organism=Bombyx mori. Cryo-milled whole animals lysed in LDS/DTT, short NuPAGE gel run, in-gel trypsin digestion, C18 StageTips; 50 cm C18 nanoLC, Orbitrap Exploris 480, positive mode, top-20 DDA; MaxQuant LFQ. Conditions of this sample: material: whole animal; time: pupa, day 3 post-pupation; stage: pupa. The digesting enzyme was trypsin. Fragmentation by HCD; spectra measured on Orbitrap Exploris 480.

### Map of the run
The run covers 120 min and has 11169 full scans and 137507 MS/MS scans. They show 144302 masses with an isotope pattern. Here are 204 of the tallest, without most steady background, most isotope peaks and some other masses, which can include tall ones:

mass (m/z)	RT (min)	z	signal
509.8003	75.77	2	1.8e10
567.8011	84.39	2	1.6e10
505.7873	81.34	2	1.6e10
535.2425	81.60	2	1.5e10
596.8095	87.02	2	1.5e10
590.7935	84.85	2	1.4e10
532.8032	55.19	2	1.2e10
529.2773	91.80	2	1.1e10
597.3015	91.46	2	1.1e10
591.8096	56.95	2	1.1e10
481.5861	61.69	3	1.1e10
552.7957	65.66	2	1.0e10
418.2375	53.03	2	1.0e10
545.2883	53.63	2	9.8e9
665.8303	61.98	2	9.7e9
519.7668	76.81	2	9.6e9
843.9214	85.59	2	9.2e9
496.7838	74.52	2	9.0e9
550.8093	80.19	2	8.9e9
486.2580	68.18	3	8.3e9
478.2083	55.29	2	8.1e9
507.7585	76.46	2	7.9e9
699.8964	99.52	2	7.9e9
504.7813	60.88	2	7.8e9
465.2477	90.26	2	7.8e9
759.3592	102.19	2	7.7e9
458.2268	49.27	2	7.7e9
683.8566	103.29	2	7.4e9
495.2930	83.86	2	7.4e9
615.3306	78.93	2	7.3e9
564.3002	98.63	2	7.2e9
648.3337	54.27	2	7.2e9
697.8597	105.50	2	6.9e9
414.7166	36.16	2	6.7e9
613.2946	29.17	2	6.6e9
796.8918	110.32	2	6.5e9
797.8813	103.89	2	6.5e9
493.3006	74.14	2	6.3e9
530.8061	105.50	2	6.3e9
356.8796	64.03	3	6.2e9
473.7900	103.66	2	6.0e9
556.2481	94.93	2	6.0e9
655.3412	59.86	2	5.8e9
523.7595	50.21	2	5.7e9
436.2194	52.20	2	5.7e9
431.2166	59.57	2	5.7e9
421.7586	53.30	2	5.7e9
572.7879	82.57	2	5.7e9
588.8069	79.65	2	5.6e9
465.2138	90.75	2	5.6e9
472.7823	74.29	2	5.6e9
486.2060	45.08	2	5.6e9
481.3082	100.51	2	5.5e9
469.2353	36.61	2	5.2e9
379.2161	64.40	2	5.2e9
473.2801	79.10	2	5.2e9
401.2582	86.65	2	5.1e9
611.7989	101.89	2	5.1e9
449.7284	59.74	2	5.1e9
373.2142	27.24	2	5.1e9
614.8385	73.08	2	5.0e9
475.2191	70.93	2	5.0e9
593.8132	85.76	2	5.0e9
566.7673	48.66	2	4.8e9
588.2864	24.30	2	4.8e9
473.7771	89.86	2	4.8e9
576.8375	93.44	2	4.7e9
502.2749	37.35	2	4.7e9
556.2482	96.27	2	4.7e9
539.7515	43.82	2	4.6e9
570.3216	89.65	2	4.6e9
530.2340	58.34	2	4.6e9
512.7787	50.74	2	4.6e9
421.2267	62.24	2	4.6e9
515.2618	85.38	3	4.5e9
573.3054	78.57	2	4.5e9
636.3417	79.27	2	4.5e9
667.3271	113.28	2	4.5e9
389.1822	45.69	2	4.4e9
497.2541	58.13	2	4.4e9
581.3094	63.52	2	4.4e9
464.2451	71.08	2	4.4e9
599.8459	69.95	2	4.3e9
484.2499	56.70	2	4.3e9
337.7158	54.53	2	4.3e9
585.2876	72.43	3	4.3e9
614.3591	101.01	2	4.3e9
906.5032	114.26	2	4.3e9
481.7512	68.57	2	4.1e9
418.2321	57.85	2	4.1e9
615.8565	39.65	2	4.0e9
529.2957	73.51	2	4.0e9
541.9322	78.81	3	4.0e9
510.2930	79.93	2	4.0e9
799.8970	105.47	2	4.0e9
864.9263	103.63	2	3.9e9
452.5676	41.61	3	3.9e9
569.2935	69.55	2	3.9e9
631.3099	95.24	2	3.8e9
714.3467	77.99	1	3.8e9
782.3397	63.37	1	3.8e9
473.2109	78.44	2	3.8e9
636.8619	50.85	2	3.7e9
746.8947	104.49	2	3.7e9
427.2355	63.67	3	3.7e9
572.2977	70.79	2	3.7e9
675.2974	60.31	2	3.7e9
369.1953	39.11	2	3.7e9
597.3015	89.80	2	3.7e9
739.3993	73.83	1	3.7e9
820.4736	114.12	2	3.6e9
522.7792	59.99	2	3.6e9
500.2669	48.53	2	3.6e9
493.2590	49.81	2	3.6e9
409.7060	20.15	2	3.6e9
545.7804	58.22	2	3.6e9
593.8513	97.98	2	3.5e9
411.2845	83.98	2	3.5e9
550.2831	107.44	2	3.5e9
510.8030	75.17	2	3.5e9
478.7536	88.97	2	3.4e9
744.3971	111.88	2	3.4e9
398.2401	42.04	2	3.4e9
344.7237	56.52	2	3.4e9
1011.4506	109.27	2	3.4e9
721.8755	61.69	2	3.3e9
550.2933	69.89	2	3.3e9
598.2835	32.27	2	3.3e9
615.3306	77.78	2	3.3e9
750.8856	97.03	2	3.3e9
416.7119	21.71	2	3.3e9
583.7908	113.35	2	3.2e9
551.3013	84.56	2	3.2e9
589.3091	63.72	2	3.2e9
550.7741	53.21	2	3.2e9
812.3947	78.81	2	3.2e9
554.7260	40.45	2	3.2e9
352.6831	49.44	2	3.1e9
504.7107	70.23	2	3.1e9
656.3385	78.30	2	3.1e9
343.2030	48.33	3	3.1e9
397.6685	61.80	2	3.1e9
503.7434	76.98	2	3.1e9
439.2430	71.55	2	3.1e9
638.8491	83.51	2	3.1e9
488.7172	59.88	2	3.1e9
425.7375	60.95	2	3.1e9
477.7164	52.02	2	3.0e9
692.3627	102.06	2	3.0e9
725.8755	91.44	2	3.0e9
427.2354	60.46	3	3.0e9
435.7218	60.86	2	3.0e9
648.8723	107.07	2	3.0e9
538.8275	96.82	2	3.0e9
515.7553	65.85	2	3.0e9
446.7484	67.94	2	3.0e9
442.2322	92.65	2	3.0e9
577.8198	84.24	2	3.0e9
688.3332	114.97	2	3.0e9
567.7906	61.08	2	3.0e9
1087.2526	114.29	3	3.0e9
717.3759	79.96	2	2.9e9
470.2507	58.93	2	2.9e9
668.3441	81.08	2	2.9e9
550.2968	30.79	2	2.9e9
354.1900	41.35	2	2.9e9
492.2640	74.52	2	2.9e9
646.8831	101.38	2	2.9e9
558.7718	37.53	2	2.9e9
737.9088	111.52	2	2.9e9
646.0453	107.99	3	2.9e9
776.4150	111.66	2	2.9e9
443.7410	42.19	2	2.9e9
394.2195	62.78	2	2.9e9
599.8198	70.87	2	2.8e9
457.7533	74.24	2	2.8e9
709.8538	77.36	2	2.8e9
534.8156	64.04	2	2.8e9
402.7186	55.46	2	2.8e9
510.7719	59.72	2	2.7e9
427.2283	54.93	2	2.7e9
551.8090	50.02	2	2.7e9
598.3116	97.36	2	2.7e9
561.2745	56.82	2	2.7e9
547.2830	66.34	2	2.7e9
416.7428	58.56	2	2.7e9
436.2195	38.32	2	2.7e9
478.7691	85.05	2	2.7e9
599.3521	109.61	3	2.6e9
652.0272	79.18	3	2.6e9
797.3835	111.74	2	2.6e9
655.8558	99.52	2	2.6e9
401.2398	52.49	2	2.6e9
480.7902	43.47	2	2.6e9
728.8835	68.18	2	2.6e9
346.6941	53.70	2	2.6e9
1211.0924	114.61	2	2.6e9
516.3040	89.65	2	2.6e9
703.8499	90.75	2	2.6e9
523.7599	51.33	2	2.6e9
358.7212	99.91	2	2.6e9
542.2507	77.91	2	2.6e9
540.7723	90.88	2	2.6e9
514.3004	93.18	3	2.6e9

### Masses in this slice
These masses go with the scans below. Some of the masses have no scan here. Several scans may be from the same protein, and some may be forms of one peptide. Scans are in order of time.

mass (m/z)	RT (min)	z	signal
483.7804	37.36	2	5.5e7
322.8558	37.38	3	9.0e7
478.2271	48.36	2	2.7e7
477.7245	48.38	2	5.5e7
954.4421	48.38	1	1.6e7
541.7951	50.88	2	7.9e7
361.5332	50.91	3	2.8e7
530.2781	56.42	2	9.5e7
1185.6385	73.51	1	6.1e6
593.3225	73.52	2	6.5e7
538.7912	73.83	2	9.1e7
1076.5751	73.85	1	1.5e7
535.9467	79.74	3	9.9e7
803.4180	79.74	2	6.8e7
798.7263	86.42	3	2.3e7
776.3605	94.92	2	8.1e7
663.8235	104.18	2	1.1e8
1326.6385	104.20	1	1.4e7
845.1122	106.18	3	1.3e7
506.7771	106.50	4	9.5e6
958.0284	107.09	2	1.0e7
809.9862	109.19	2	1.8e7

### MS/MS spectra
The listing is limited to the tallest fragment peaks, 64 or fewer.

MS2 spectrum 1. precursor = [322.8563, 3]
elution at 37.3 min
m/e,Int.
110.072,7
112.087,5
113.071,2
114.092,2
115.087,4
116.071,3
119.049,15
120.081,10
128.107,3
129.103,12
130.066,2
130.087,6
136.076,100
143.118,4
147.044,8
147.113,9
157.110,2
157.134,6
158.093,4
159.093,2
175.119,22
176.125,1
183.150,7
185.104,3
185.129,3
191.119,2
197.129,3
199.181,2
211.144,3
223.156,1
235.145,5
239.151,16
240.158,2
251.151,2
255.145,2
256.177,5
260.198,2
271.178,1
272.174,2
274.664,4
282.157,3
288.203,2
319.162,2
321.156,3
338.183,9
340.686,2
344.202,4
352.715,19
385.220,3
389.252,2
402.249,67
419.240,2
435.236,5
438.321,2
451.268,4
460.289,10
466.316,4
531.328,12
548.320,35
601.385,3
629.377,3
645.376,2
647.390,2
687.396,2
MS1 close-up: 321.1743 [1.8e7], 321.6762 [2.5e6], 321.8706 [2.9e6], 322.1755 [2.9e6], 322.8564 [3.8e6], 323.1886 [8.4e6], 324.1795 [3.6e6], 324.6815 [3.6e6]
Peptide call: YVRPLYR
Est. probability: 99%
Source protein: Peptidase M1 leukotriene A4 hydrolase/aminopeptidase C-terminal domain-containing protein (732953, A0A8R2DLU4)
Fragment annotation: y1+ (175.119); y2+ (338.183); y3+ (451.268); y4+ (548.320); y4++ (274.664); y5++ (352.715); y6++ (402.249); b3+ (419.240); b5+ (629.377); y1-H2O+ (157.110); y1-NH3+ (158.093); y2-NH3+ (321.156); y5-NH3+ (687.396); y5-NH3++ (344.202); a2+ (235.145); a5+ (601.385); internal PL-CO (183.150); internal PL (211.144); internal VR (256.177); internal VRPL (466.316); immonium R-NH3 (112.087); immonium Y (136.076); y1+ M+1 (176.125)

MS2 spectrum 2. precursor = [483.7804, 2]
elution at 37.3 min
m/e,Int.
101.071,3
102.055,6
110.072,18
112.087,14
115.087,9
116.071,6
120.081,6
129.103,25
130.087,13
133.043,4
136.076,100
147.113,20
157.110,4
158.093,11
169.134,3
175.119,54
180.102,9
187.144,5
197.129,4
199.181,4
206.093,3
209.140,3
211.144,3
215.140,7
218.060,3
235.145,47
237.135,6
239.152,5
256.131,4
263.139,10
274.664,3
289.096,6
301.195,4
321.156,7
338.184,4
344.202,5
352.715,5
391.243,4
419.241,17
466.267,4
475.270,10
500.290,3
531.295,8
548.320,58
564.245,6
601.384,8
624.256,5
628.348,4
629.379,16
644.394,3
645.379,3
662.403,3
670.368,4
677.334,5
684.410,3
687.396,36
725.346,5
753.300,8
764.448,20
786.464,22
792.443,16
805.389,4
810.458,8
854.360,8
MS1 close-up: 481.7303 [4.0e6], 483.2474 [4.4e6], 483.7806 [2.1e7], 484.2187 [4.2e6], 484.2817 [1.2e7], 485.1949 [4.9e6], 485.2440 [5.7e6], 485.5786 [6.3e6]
The same neutral mass as scan 1, at another charge and at about the same time. The peaks in common include scan 1's b3+, b5+, y1+, y2+, y4+, y4++ and y5++.
Peptide call: YVRPLYR
Est. probability: 95%
Source protein: Peptidase M1 leukotriene A4 hydrolase/aminopeptidase C-terminal domain-containing protein (732953, A0A8R2DLU4)
Fragment annotation: y1+ (175.119); y2+ (338.184); y4+ (548.320); y4++ (274.664); y5++ (352.715); b2+ (263.139); b3+ (419.241); b5+ (629.379); b6+ (792.443); y1-H2O+ (157.110); y1-NH3+ (158.093); y2-NH3+ (321.156); y4-NH3+ (531.295); y5-NH3+ (687.396); y5-NH3++ (344.202); y6-NH3+ (786.464); a2+ (235.145); a3+ (391.243); a5+ (601.384); a6+ (764.448); precursor-NH3++ (475.270); internal PL (211.144); immonium R-NH3 (112.087); immonium Y (136.076)

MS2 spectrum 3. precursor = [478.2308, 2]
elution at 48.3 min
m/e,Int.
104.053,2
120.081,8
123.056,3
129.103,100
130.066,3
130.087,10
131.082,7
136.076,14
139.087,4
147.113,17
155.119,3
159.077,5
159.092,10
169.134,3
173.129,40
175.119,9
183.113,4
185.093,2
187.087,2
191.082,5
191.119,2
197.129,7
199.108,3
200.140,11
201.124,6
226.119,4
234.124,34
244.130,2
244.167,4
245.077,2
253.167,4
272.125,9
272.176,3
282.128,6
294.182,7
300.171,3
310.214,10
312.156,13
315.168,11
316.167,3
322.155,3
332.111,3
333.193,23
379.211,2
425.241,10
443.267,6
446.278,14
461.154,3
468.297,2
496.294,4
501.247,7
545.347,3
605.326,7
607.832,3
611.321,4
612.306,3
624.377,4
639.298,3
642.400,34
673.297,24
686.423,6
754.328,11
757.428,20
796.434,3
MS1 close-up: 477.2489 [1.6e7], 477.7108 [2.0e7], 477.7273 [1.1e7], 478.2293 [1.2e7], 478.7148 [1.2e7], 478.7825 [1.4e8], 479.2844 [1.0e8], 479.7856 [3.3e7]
Peptide call: SLDTDEFK with an M+1 precursor
Est. probability: 55%
Source protein: Peptidase M1 leukotriene A4 hydrolase/aminopeptidase C-terminal domain-containing protein (732953, A0A8R2DLU4), if the peptide is right
Fragment annotation: y1+ (147.113); y2+ (294.182); y5+ (639.298); y6+ (754.328); b2+ (201.124); y1-H2O+ (129.103); y1-NH3+ (130.087); b2-H2O+ (183.113); a2+ (173.129); immonium F (120.081)

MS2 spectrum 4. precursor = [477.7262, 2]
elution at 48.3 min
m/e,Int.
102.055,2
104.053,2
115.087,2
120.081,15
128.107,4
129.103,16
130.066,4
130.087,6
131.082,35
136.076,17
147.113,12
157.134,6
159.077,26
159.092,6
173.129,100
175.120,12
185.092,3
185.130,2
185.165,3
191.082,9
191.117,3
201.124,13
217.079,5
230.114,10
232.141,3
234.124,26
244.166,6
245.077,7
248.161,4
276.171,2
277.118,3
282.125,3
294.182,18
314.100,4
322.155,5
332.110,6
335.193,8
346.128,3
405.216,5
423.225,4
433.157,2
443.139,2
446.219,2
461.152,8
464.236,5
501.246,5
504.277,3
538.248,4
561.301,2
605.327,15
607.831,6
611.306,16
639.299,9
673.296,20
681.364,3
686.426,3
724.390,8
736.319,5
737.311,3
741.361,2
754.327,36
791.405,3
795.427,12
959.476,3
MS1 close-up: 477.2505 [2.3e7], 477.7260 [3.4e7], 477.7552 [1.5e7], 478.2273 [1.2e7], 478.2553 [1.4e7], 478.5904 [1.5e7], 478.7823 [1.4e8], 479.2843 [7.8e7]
Peptide call: SLDTDEFK
Est. probability: 99%
Source protein: Peptidase M1 leukotriene A4 hydrolase/aminopeptidase C-terminal domain-containing protein (732953, A0A8R2DLU4)
Fragment annotation: y1+ (147.113); y2+ (294.182); y3+ (423.225); y4+ (538.248); y5+ (639.299); y6+ (754.327); b2+ (201.124); y1-H2O+ (129.103); y1-NH3+ (130.087); y2-H2O+ (276.171); y3-H2O+ (405.216); y6-H2O+ (736.319); a2+ (173.129); internal DTD-H2O (314.100); internal DTD (332.110); internal TDE (346.128); internal DTDE (461.152); immonium E (102.055); immonium F (120.081)
Another precursor seems to contribute: SAALFESTK/2 at m/z 477.25, with b2+ (159.077); b3+ (230.114); y2+ (248.161); y3+ (335.193); y4+ (464.236); y5+ (611.306); y6+ (724.390); y7+ (795.427)

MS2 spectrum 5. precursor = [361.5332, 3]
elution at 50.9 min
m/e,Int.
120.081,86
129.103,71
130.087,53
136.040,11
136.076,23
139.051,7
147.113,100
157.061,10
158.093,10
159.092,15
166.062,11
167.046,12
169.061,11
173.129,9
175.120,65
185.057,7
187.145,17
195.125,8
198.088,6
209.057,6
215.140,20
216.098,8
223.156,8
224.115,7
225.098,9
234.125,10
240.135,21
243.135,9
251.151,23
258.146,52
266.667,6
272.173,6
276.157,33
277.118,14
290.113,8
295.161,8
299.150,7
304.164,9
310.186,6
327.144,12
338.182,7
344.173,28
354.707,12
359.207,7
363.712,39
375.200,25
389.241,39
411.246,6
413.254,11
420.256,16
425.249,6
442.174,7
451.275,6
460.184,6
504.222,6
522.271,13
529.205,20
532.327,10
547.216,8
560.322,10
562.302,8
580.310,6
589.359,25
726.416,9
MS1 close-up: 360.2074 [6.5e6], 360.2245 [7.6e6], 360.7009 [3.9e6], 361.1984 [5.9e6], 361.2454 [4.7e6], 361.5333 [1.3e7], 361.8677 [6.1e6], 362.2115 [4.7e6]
Peptide call: NELHSLLEK
Est. probability: 98%
Source protein: Uncharacterized protein (692858, A0A8R2G9S0)
Fragment annotation: y1+ (147.113); y2+ (276.157); y3+ (389.241); y3++ (195.125); y5+ (589.359); y6+ (726.416); y6++ (363.712); y7++ (420.256); y1-H2O+ (129.103); y1-NH3+ (130.087); y2-H2O+ (258.146); y6-H2O++ (354.707); y7-H2O++ (411.246); a2+ (216.098); internal LHS (338.182)

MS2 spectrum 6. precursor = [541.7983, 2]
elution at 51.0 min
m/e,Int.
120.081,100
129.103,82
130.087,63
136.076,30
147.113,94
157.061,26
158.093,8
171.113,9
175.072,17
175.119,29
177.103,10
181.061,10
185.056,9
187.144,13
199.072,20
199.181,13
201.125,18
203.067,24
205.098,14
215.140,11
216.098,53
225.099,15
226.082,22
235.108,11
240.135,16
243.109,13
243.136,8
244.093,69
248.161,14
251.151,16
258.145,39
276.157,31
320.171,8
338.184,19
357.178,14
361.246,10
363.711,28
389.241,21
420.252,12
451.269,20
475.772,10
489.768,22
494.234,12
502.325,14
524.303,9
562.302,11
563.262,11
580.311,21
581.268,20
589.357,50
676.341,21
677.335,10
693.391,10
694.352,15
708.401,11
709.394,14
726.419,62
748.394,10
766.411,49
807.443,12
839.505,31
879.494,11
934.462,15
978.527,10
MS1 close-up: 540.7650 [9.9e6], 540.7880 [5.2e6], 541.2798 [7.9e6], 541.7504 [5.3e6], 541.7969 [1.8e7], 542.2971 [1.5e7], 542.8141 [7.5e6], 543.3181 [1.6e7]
Same neutral mass as scan 5, in a different charge state and at about the same time. The peaks in common include that scan's y1+, y2+, y3+, y5+, y6+, y6++ and y7++.
Peptide call: NELHSLLEK
Est. probability: 99%
Source protein: Uncharacterized protein (692858, A0A8R2G9S0)
Fragment annotation: y1+ (147.113); y2+ (276.157); y3+ (389.241); y4+ (502.325); y5+ (589.357); y6+ (726.419); y6++ (363.711); y7+ (839.505); y7++ (420.252); b2+ (244.093); b3+ (357.178); b4+ (494.234); b5+ (581.268); b6+ (694.352); b7+ (807.443); y1-H2O+ (129.103); y1-NH3+ (130.087); y2-H2O+ (258.145); y6-H2O+ (708.401); y6-NH3+ (709.394); y8-H2O++ (475.772); b2-H2O+ (226.082); b5-H2O+ (563.262); b6-H2O+ (676.341); b6-NH3+ (677.335); a2+ (216.098); internal SL (201.125); internal EL-CO (215.140); internal HS (225.099); internal EL (243.136); internal LH (251.151); internal LHS-H2O (320.171); internal LHS (338.184); internal LHSL (451.269)

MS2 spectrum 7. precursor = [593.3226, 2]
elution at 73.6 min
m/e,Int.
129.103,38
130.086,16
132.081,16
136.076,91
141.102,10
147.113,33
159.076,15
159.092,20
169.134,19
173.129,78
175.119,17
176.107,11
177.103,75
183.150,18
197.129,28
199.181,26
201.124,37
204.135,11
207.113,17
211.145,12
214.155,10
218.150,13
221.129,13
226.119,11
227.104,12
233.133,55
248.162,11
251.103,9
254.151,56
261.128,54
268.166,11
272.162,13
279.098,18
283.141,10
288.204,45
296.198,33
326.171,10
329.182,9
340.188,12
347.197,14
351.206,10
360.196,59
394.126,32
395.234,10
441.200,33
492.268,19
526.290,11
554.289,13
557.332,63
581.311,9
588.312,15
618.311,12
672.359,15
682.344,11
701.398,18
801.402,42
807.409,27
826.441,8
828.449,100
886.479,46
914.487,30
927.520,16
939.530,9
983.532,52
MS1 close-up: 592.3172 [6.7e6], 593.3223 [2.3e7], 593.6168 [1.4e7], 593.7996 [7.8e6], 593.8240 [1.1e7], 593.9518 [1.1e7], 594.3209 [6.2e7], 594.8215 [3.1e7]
Peptide call: ASLIEDPIEAK
Est. probability: 99%
Source protein: Peptidase M1 leukotriene A4 hydrolase/aminopeptidase C-terminal domain-containing protein (732953, A0A8R2DLU4)
Fragment annotation: y1+ (147.113); y2+ (218.150); y3+ (347.197); y5+ (557.332); y6+ (672.359); y7+ (801.402); y8+ (914.487); b2+ (159.076); b3+ (272.162); y1-H2O+ (129.103); y1-NH3+ (130.086); y2-NH3+ (201.124); y3-H2O+ (329.182); b3-H2O+ (254.151); internal DPI (326.171); internal PIE (340.188)

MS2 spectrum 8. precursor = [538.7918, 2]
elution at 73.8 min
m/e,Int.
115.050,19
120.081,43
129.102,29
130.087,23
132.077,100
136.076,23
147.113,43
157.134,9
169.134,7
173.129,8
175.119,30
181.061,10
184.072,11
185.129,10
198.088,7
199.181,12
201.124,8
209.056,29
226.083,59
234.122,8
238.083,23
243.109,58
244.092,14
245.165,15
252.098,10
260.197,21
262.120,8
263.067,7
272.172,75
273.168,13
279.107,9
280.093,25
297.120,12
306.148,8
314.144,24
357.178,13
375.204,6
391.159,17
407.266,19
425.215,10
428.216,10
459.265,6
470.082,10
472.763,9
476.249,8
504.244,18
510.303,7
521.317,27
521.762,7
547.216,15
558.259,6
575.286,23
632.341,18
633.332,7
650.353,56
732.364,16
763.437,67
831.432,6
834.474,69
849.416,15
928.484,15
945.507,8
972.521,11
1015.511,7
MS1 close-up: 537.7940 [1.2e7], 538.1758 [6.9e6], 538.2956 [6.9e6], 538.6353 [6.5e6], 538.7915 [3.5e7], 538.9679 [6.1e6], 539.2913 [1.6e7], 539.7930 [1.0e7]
Peptide call: NQAIENFLK
Est. probability: 99%
Source protein: Peptidase M1 leukotriene A4 hydrolase/aminopeptidase C-terminal domain-containing protein (732953, A0A8R2DLU4)
Fragment annotation: y1+ (147.113); y2+ (260.197); y3+ (407.266); y5+ (650.353); y6+ (763.437); y7+ (834.474); b2+ (243.109); b3+ (314.144); y1-H2O+ (129.102); y1-NH3+ (130.087); y5-H2O+ (632.341); y5-NH3+ (633.332); y8-NH3+ (945.507); y8-H2O++ (472.763); b2-NH3+ (226.083); b3-NH3+ (297.120); internal AI-CO (157.134); internal AI (185.129); internal NF-CO (234.122); internal EN (244.092); internal NF (262.120); internal IEN (357.178); internal NFL (375.204); internal ENF (391.159); internal AIEN (428.216); internal IENF (504.244); immonium F (120.081)

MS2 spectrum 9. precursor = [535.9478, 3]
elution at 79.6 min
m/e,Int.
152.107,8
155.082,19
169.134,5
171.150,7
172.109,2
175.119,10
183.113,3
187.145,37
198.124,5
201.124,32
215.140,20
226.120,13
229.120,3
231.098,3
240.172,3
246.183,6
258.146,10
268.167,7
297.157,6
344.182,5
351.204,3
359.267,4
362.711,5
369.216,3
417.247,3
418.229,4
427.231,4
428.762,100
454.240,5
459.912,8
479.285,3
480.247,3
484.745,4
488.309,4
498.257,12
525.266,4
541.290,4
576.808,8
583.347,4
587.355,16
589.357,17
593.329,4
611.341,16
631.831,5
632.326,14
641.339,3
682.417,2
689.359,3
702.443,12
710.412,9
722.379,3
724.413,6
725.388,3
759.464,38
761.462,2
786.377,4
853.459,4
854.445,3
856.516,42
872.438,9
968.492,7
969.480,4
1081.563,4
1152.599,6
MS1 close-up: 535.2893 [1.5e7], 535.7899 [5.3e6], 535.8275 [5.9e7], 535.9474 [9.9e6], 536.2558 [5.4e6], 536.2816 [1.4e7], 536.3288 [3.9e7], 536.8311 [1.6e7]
Peptide call: DLPQALDEHGLIER
Est. probability: 99%
Source protein: Uncharacterized protein (692858, A0A8R2G9S0)
Fragment annotation: y1+ (175.119); y3+ (417.247); y5+ (587.355); y6+ (724.413); y6++ (362.711); y7+ (853.459); y7++ (427.231); y8+ (968.492); y8++ (484.745); y9+ (1081.563); y9++ (541.290); y10+ (1152.599); y10++ (576.808); y12++ (689.359); y12+++ (459.912); b2+ (229.120); b5+ (525.266); y7-H2O++ (418.229); y11-H2O++ (631.831); y11-NH3++ (632.326); a2+ (201.124); internal PQA (297.157)
Another precursor seems to contribute: LTPGITELVK/2 at m/z 535.83, with b2+ (215.140); y2+ (246.183); y3+ (359.267); b4+ (369.216); y4+ (488.309); b6+ (583.347); y5+ (589.357); y6+ (702.443); y7+ (759.464); y8+ (856.516)

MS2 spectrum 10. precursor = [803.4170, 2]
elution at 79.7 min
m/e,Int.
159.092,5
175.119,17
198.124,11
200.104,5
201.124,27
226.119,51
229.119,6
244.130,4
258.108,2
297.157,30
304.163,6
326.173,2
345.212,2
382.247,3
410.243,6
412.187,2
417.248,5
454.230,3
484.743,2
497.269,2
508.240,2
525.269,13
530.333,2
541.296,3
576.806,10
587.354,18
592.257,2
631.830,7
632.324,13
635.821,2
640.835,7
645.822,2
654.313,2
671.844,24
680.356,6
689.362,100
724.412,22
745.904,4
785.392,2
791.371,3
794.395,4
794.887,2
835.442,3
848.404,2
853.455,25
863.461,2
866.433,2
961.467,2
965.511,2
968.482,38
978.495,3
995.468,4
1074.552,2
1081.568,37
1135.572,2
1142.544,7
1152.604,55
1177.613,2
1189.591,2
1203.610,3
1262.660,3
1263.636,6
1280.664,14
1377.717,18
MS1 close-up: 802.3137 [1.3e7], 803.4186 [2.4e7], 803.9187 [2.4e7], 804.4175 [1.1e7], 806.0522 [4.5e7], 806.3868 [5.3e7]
Same neutral mass as scan 9, in a different charge state and at about the same time. Recurring here: that scan's y6+, y7+, y8+, y8++, y9+, y10+, y10++ and y12++.
Peptide call: DLPQALDEHGLIER
Est. probability: 99%
Source protein: Uncharacterized protein (692858, A0A8R2G9S0)
Fragment annotation: y1+ (175.119); y2+ (304.163); y3+ (417.248); y4+ (530.333); y5+ (587.354); y6+ (724.412); y7+ (853.455); y8+ (968.482); y8++ (484.743); y9+ (1081.568); y10+ (1152.604); y10++ (576.806); y11+ (1280.664); y11++ (640.835); y12+ (1377.717); y12++ (689.362); y13++ (745.904); b2+ (229.119); b3+ (326.173); b4+ (454.230); b5+ (525.269); b11+ (1189.591); y7-H2O+ (835.442); y10-NH3+ (1135.572); y11-H2O+ (1262.660); y11-NH3+ (1263.636); y11-H2O++ (631.830); y11-NH3++ (632.324); y12-H2O++ (680.356); b5-NH3+ (508.240); a2+ (201.124); internal PQ-CO (198.124); internal QA (200.104); internal PQ (226.119); internal PQA (297.157); internal LPQA (410.243); internal PQALDE (654.313)

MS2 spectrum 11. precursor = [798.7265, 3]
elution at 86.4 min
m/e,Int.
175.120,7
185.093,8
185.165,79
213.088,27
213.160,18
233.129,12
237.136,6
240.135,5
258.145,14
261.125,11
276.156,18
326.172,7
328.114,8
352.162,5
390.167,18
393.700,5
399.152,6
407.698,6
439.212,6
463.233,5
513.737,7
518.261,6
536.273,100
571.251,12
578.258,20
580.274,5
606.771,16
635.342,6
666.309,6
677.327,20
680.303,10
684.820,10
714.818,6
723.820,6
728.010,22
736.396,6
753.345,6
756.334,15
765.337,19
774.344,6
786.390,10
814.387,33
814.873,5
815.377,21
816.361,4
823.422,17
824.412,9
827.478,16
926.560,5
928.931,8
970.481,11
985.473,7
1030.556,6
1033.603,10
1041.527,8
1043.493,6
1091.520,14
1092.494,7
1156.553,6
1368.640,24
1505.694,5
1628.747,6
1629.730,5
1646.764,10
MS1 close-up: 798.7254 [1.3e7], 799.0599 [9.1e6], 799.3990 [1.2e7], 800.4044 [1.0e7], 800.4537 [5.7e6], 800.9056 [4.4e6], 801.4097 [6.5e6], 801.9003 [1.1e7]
Peptide call: LVPDLHDVHPDDAFSTVPYEK
Est. probability: 99%
Source protein: Peptidase M1 leukotriene A4 hydrolase/aminopeptidase C-terminal domain-containing protein (732953, A0A8R2DLU4)
Fragment annotation: y2+ (276.156); y4+ (536.273); y5+ (635.342); y6+ (736.396); y7+ (823.422); y8+ (970.481); y9+ (1041.527); y10+ (1156.553); y12+ (1368.640); y12++ (684.820); y13+ (1505.694); y13++ (753.345); y16++ (928.931); y17++ (985.473); y19++ (1091.520); y19+++ (728.010); b2+ (213.160); b12++ (677.327); b14++ (786.390); y2-H2O+ (258.145); y4-H2O+ (518.261); a2+ (185.165); internal PD-CO (185.093); internal PD (213.088); internal PY-CO (233.129); internal VH (237.136); internal PY (261.125); internal PDL (326.172); internal PDD (328.114); internal HDV (352.162); internal PYE (390.167); internal PDDA (399.152); internal PDLH (463.233); internal PDLHD (578.258)

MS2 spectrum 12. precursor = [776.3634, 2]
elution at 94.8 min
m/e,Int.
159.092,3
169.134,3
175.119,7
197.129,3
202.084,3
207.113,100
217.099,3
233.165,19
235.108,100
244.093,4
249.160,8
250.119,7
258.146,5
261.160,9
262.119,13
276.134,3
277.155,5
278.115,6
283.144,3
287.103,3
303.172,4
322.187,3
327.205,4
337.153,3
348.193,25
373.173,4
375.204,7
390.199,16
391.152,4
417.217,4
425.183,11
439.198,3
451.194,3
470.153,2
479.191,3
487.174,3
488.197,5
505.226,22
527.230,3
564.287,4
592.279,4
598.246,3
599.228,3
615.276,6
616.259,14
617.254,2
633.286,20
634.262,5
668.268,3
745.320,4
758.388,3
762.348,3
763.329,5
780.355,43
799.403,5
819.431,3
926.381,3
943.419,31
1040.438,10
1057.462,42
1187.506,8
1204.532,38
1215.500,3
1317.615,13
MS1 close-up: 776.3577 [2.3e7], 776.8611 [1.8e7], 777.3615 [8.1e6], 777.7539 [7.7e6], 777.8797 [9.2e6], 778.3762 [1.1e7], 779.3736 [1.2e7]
Peptide call: AYLFNYFQDNEK
Est. probability: 99%
Source protein: Peptidase M1 leukotriene A4 hydrolase/aminopeptidase C-terminal domain-containing protein (732953, A0A8R2DLU4)
Fragment annotation: y3+ (390.199); y4+ (505.226); y5+ (633.286); y6+ (780.355); y7+ (943.419); y8+ (1057.462); y9+ (1204.532); y10+ (1317.615); b2+ (235.108); b3+ (348.193); y2-H2O+ (258.146); y3-NH3+ (373.173); y4-NH3+ (488.197); y5-H2O+ (615.276); y5-NH3+ (616.259); y6-H2O+ (762.348); y6-NH3+ (763.329); y8-NH3+ (1040.438); y9-NH3+ (1187.506); b2-H2O+ (217.099); b5-NH3+ (592.279); a2+ (207.113); internal LF-CO (233.165); internal QD (244.093); internal YL-CO (249.160); internal NY-CO (250.119); internal LF (261.160); internal FN (262.119); internal FQ (276.134); internal YL (277.155); internal NY (278.115); internal LFN (375.204); internal FNY (425.183); internal YFQ (439.198)

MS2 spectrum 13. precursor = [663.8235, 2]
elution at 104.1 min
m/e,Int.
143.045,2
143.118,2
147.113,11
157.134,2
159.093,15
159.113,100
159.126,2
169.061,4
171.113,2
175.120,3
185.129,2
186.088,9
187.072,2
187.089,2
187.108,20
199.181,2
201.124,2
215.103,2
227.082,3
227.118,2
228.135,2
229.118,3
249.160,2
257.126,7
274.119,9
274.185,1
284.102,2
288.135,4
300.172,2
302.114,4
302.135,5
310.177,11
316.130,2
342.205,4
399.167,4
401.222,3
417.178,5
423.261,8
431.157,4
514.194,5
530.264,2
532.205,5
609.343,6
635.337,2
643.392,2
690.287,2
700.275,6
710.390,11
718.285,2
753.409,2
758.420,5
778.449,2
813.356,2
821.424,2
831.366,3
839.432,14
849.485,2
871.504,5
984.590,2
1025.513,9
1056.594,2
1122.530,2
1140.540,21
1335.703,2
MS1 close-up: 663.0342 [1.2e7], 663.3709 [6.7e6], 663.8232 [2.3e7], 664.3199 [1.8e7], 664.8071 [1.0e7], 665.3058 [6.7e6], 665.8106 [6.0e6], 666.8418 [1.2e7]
Peptide call: SVDWETWLYK
Est. probability: 99%
Source protein: Peptidase M1 leukotriene A4 hydrolase/aminopeptidase C-terminal domain-containing protein (732953, A0A8R2DLU4)
Fragment annotation: y1+ (147.113); y2+ (310.177); y3+ (423.261); y4+ (609.343); y5+ (710.390); y6+ (839.432); y7+ (1025.513); y8+ (1140.540); b2+ (187.108); b3+ (302.135); y6-H2O+ (821.424); y8-H2O+ (1122.530); a2+ (159.113); internal VD (215.103); internal DW-CO (274.119); internal TW (288.135); internal WL (300.172); internal DW (302.114); internal WE (316.130); internal WET-H2O (399.167); internal TWL (401.222); internal WET (417.178); internal DWE (431.157); internal ETWL (530.264); internal DWET (532.205); immonium W (159.093)

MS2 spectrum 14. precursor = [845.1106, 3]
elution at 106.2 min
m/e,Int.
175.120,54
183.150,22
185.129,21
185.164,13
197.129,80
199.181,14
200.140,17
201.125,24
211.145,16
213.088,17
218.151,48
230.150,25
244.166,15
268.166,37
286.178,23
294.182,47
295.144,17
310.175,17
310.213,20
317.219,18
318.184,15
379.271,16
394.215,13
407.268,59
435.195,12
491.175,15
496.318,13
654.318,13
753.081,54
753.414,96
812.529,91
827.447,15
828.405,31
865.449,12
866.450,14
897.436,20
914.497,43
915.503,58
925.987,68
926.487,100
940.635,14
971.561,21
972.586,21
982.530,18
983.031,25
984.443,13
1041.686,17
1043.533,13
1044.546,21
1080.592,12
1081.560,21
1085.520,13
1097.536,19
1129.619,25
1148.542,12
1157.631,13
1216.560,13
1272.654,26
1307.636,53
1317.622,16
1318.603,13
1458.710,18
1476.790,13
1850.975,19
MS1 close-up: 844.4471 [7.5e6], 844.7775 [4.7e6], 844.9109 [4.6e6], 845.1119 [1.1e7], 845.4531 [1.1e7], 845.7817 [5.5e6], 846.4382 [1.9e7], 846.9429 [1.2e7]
Peptide call: SGMPPVIPDYDTSMTKPITALVAK with an M+1 precursor
Est. probability: 90%
Source protein: Peptidase M1 leukotriene A4 hydrolase/aminopeptidase C-terminal domain-containing protein (732953, A0A8R2DLU4)
Fragment annotation: y2+ (218.151); y3+ (317.219); y8+ (812.529); y9+ (940.635); y10+ (1041.686); y17+ (1850.975); y17++ (925.987); y18++ (982.530); y20++ (1080.592); y21+++ (753.081); y2-H2O+ (200.140); y2-NH3+ (201.125); y21+++ M+1 (753.414); y17++ M+1 (926.487); y18++ M+1 (983.031)

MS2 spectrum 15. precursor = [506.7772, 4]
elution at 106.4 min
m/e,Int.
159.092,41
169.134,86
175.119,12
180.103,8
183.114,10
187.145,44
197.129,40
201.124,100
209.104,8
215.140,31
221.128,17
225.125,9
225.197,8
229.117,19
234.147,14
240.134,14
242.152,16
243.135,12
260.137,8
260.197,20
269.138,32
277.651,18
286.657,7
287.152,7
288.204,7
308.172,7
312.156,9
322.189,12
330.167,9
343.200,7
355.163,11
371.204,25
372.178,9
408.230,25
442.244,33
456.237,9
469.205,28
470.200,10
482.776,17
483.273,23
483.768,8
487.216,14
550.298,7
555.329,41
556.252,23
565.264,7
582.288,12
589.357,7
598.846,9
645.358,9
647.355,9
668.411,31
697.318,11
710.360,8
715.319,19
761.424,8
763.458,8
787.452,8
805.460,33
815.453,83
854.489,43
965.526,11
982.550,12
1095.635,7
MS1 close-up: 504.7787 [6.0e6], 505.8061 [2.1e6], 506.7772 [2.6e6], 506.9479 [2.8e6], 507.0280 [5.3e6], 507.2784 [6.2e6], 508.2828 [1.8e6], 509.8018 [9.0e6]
Peptide call: EKDNIDITLQWLIAHSK
Est. probability: 99%
Source protein: Uncharacterized protein (692858, A0A8R2G9S0)
Fragment annotation: y2+ (234.147); y3+ (371.204); y4+ (442.244); y5+ (555.329); y6+ (668.411); y7+ (854.489); y8+ (982.550); y9+ (1095.635); y10++ (598.846); b4+ (487.216); y8-NH3+ (965.526); y8-H2O++ (482.776); b2-H2O+ (240.134); b3-H2O+ (355.163); b4-H2O+ (469.205); b5-H2O+ (582.288); b6-H2O+ (697.318); internal DIT-H2O (312.156); internal IAH (322.189); internal DIT (330.167); internal TLQ (343.200); immonium W (159.092)

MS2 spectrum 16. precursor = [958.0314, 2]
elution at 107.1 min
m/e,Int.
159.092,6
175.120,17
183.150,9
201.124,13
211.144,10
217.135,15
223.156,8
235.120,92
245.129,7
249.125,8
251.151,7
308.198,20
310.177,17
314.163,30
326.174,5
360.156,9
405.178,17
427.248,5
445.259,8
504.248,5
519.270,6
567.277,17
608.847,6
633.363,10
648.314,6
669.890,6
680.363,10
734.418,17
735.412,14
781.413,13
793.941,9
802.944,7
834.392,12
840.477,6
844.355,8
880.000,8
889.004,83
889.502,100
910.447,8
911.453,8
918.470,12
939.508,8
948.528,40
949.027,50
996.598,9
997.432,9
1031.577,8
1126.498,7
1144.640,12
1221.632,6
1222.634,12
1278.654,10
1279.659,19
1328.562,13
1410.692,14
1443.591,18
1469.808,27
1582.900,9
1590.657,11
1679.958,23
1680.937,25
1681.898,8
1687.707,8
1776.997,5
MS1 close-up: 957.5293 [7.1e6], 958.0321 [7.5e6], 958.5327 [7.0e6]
Peptide call: HPPLPLDILHTLGAEYK with an M+1 precursor
Est. probability: 99%
Source protein: Peptidase M1 leukotriene A4 hydrolase/aminopeptidase C-terminal domain-containing protein (732953, A0A8R2DLU4)
Fragment annotation: y2+ (310.177); y5+ (567.277); y6+ (680.363); y7+ (781.413); y8+ (918.470); y10+ (1144.640); y13+ (1469.808); y13++ (735.412); y14+ (1582.900); y15+ (1679.958); y15++ (840.477); y16+ (1776.997); y16++ (889.004); b2+ (235.120); b4+ (445.259); b9+ (996.598); b15++ (802.944); y16-H2O++ (880.000); b3-H2O+ (314.163); b4-H2O+ (427.248); b11-H2O++ (608.847); b15-H2O++ (793.941); precursor-H2O++ (948.528); precursor-NH3++ (949.027); internal PL-CO (183.150); internal PL (211.144); internal LH-CO (223.156); internal LH (251.151); internal PPL (308.198); internal PLD (326.174); internal PPLPLD (633.363); y16++ M+1 (889.502)

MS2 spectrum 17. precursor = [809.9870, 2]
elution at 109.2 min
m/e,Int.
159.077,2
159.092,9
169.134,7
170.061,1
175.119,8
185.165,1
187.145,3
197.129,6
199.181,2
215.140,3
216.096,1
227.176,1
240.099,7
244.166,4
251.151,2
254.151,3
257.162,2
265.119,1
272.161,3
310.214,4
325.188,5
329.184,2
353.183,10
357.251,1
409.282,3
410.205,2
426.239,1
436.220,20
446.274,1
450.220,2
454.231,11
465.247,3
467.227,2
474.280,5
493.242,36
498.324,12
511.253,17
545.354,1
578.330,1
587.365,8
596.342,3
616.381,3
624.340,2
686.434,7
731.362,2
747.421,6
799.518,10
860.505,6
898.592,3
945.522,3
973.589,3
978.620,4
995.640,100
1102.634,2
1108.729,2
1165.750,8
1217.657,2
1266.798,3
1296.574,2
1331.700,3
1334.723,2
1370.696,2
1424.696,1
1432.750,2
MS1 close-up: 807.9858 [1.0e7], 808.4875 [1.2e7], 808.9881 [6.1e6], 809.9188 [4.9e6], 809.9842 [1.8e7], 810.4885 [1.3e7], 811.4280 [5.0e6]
Peptide call: [-17.0265]-QQLTGIPVLVLGNKR
Est. probability: 99%
Source protein: Uncharacterized protein (692858, A0A8R2G9S0)
Fragment annotation: y1+ (175.119); y4+ (474.280); y5+ (587.365); y6+ (686.434); y7+ (799.518); y8+ (898.592); y9+ (995.640); y9++ (498.324); y10+ (1108.729); y11+ (1165.750); y12+ (1266.798); b2+ (240.099); b3+ (353.183); b4+ (454.231); b5+ (511.253); b6+ (624.340); y9-NH3+ (978.620); b4-H2O+ (436.220); b5-H2O+ (493.242); a3+ (325.188); a4+ (426.239); a6+ (596.342); internal TG (159.077); internal PV-CO (169.134); internal LT-CO (187.145); internal PV (197.129); internal LT (215.140); internal LTG-H2O (254.151); internal LTG (272.161); internal IPV (310.214); internal PVLV (409.282)

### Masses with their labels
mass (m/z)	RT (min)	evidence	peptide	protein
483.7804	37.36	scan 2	YVRPLYR	Peptidase M1 leukotriene A4 hydrolase/aminopeptidase C-terminal domain-containing protein (A0A8R2DLU4)
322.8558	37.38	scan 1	YVRPLYR	Peptidase M1 leukotriene A4 hydrolase/aminopeptidase C-terminal domain-containing protein (A0A8R2DLU4)
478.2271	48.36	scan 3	SLDTDEFK with an M+1 precursor (uncertain)	Peptidase M1 leukotriene A4 hydrolase/aminopeptidase C-terminal domain-containing protein (A0A8R2DLU4), if the peptide is right
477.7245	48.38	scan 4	SLDTDEFK	Peptidase M1 leukotriene A4 hydrolase/aminopeptidase C-terminal domain-containing protein (A0A8R2DLU4)
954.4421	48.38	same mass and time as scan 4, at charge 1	SLDTDEFK	Peptidase M1 leukotriene A4 hydrolase/aminopeptidase C-terminal domain-containing protein (A0A8R2DLU4)
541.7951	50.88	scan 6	NELHSLLEK	Uncharacterized protein (A0A8R2G9S0)
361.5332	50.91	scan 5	NELHSLLEK	Uncharacterized protein (A0A8R2G9S0)
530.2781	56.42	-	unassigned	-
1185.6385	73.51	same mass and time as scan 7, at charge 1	ASLIEDPIEAK	Peptidase M1 leukotriene A4 hydrolase/aminopeptidase C-terminal domain-containing protein (A0A8R2DLU4)
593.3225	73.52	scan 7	ASLIEDPIEAK	Peptidase M1 leukotriene A4 hydrolase/aminopeptidase C-terminal domain-containing protein (A0A8R2DLU4)
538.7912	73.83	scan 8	NQAIENFLK	Peptidase M1 leukotriene A4 hydrolase/aminopeptidase C-terminal domain-containing protein (A0A8R2DLU4)
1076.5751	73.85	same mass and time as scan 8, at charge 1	NQAIENFLK	Peptidase M1 leukotriene A4 hydrolase/aminopeptidase C-terminal domain-containing protein (A0A8R2DLU4)
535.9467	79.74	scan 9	DLPQALDEHGLIER	Uncharacterized protein (A0A8R2G9S0)
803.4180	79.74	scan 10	DLPQALDEHGLIER	Uncharacterized protein (A0A8R2G9S0)
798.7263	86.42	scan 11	LVPDLHDVHPDDAFSTVPYEK	Peptidase M1 leukotriene A4 hydrolase/aminopeptidase C-terminal domain-containing protein (A0A8R2DLU4)
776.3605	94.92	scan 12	AYLFNYFQDNEK	Peptidase M1 leukotriene A4 hydrolase/aminopeptidase C-terminal domain-containing protein (A0A8R2DLU4)
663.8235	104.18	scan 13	SVDWETWLYK	Peptidase M1 leukotriene A4 hydrolase/aminopeptidase C-terminal domain-containing protein (A0A8R2DLU4)
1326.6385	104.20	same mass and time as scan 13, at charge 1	SVDWETWLYK	Peptidase M1 leukotriene A4 hydrolase/aminopeptidase C-terminal domain-containing protein (A0A8R2DLU4)
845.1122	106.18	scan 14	SGMPPVIPDYDTSMTKPITALVAK with an M+1 precursor	Peptidase M1 leukotriene A4 hydrolase/aminopeptidase C-terminal domain-containing protein (A0A8R2DLU4)
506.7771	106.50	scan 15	EKDNIDITLQWLIAHSK	Uncharacterized protein (A0A8R2G9S0)
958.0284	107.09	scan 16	HPPLPLDILHTLGAEYK with an M+1 precursor	Peptidase M1 leukotriene A4 hydrolase/aminopeptidase C-terminal domain-containing protein (A0A8R2DLU4)
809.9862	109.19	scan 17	[-17.0265]-QQLTGIPVLVLGNKR	Uncharacterized protein (A0A8R2G9S0)

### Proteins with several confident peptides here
- Scans 1, 2, 4, 7, 8, 11, 12, 13, 14 and 16: 9 peptides of Peptidase M1 leukotriene A4 hydrolase/aminopeptidase C-terminal domain-containing protein (732953, A0A8R2DLU4). These scans cover residues 457-467, 498-518, 551-570, 573-606, 638-654, 695-701 and 711-719 of its 740 residues. Scan 3 may belong here too.
- Scans 5, 6, 9, 10, 15 and 17: 4 peptides of Uncharacterized protein (692858, A0A8R2G9S0). These scans cover residues 109-146 and 166-182 of its 662 residues.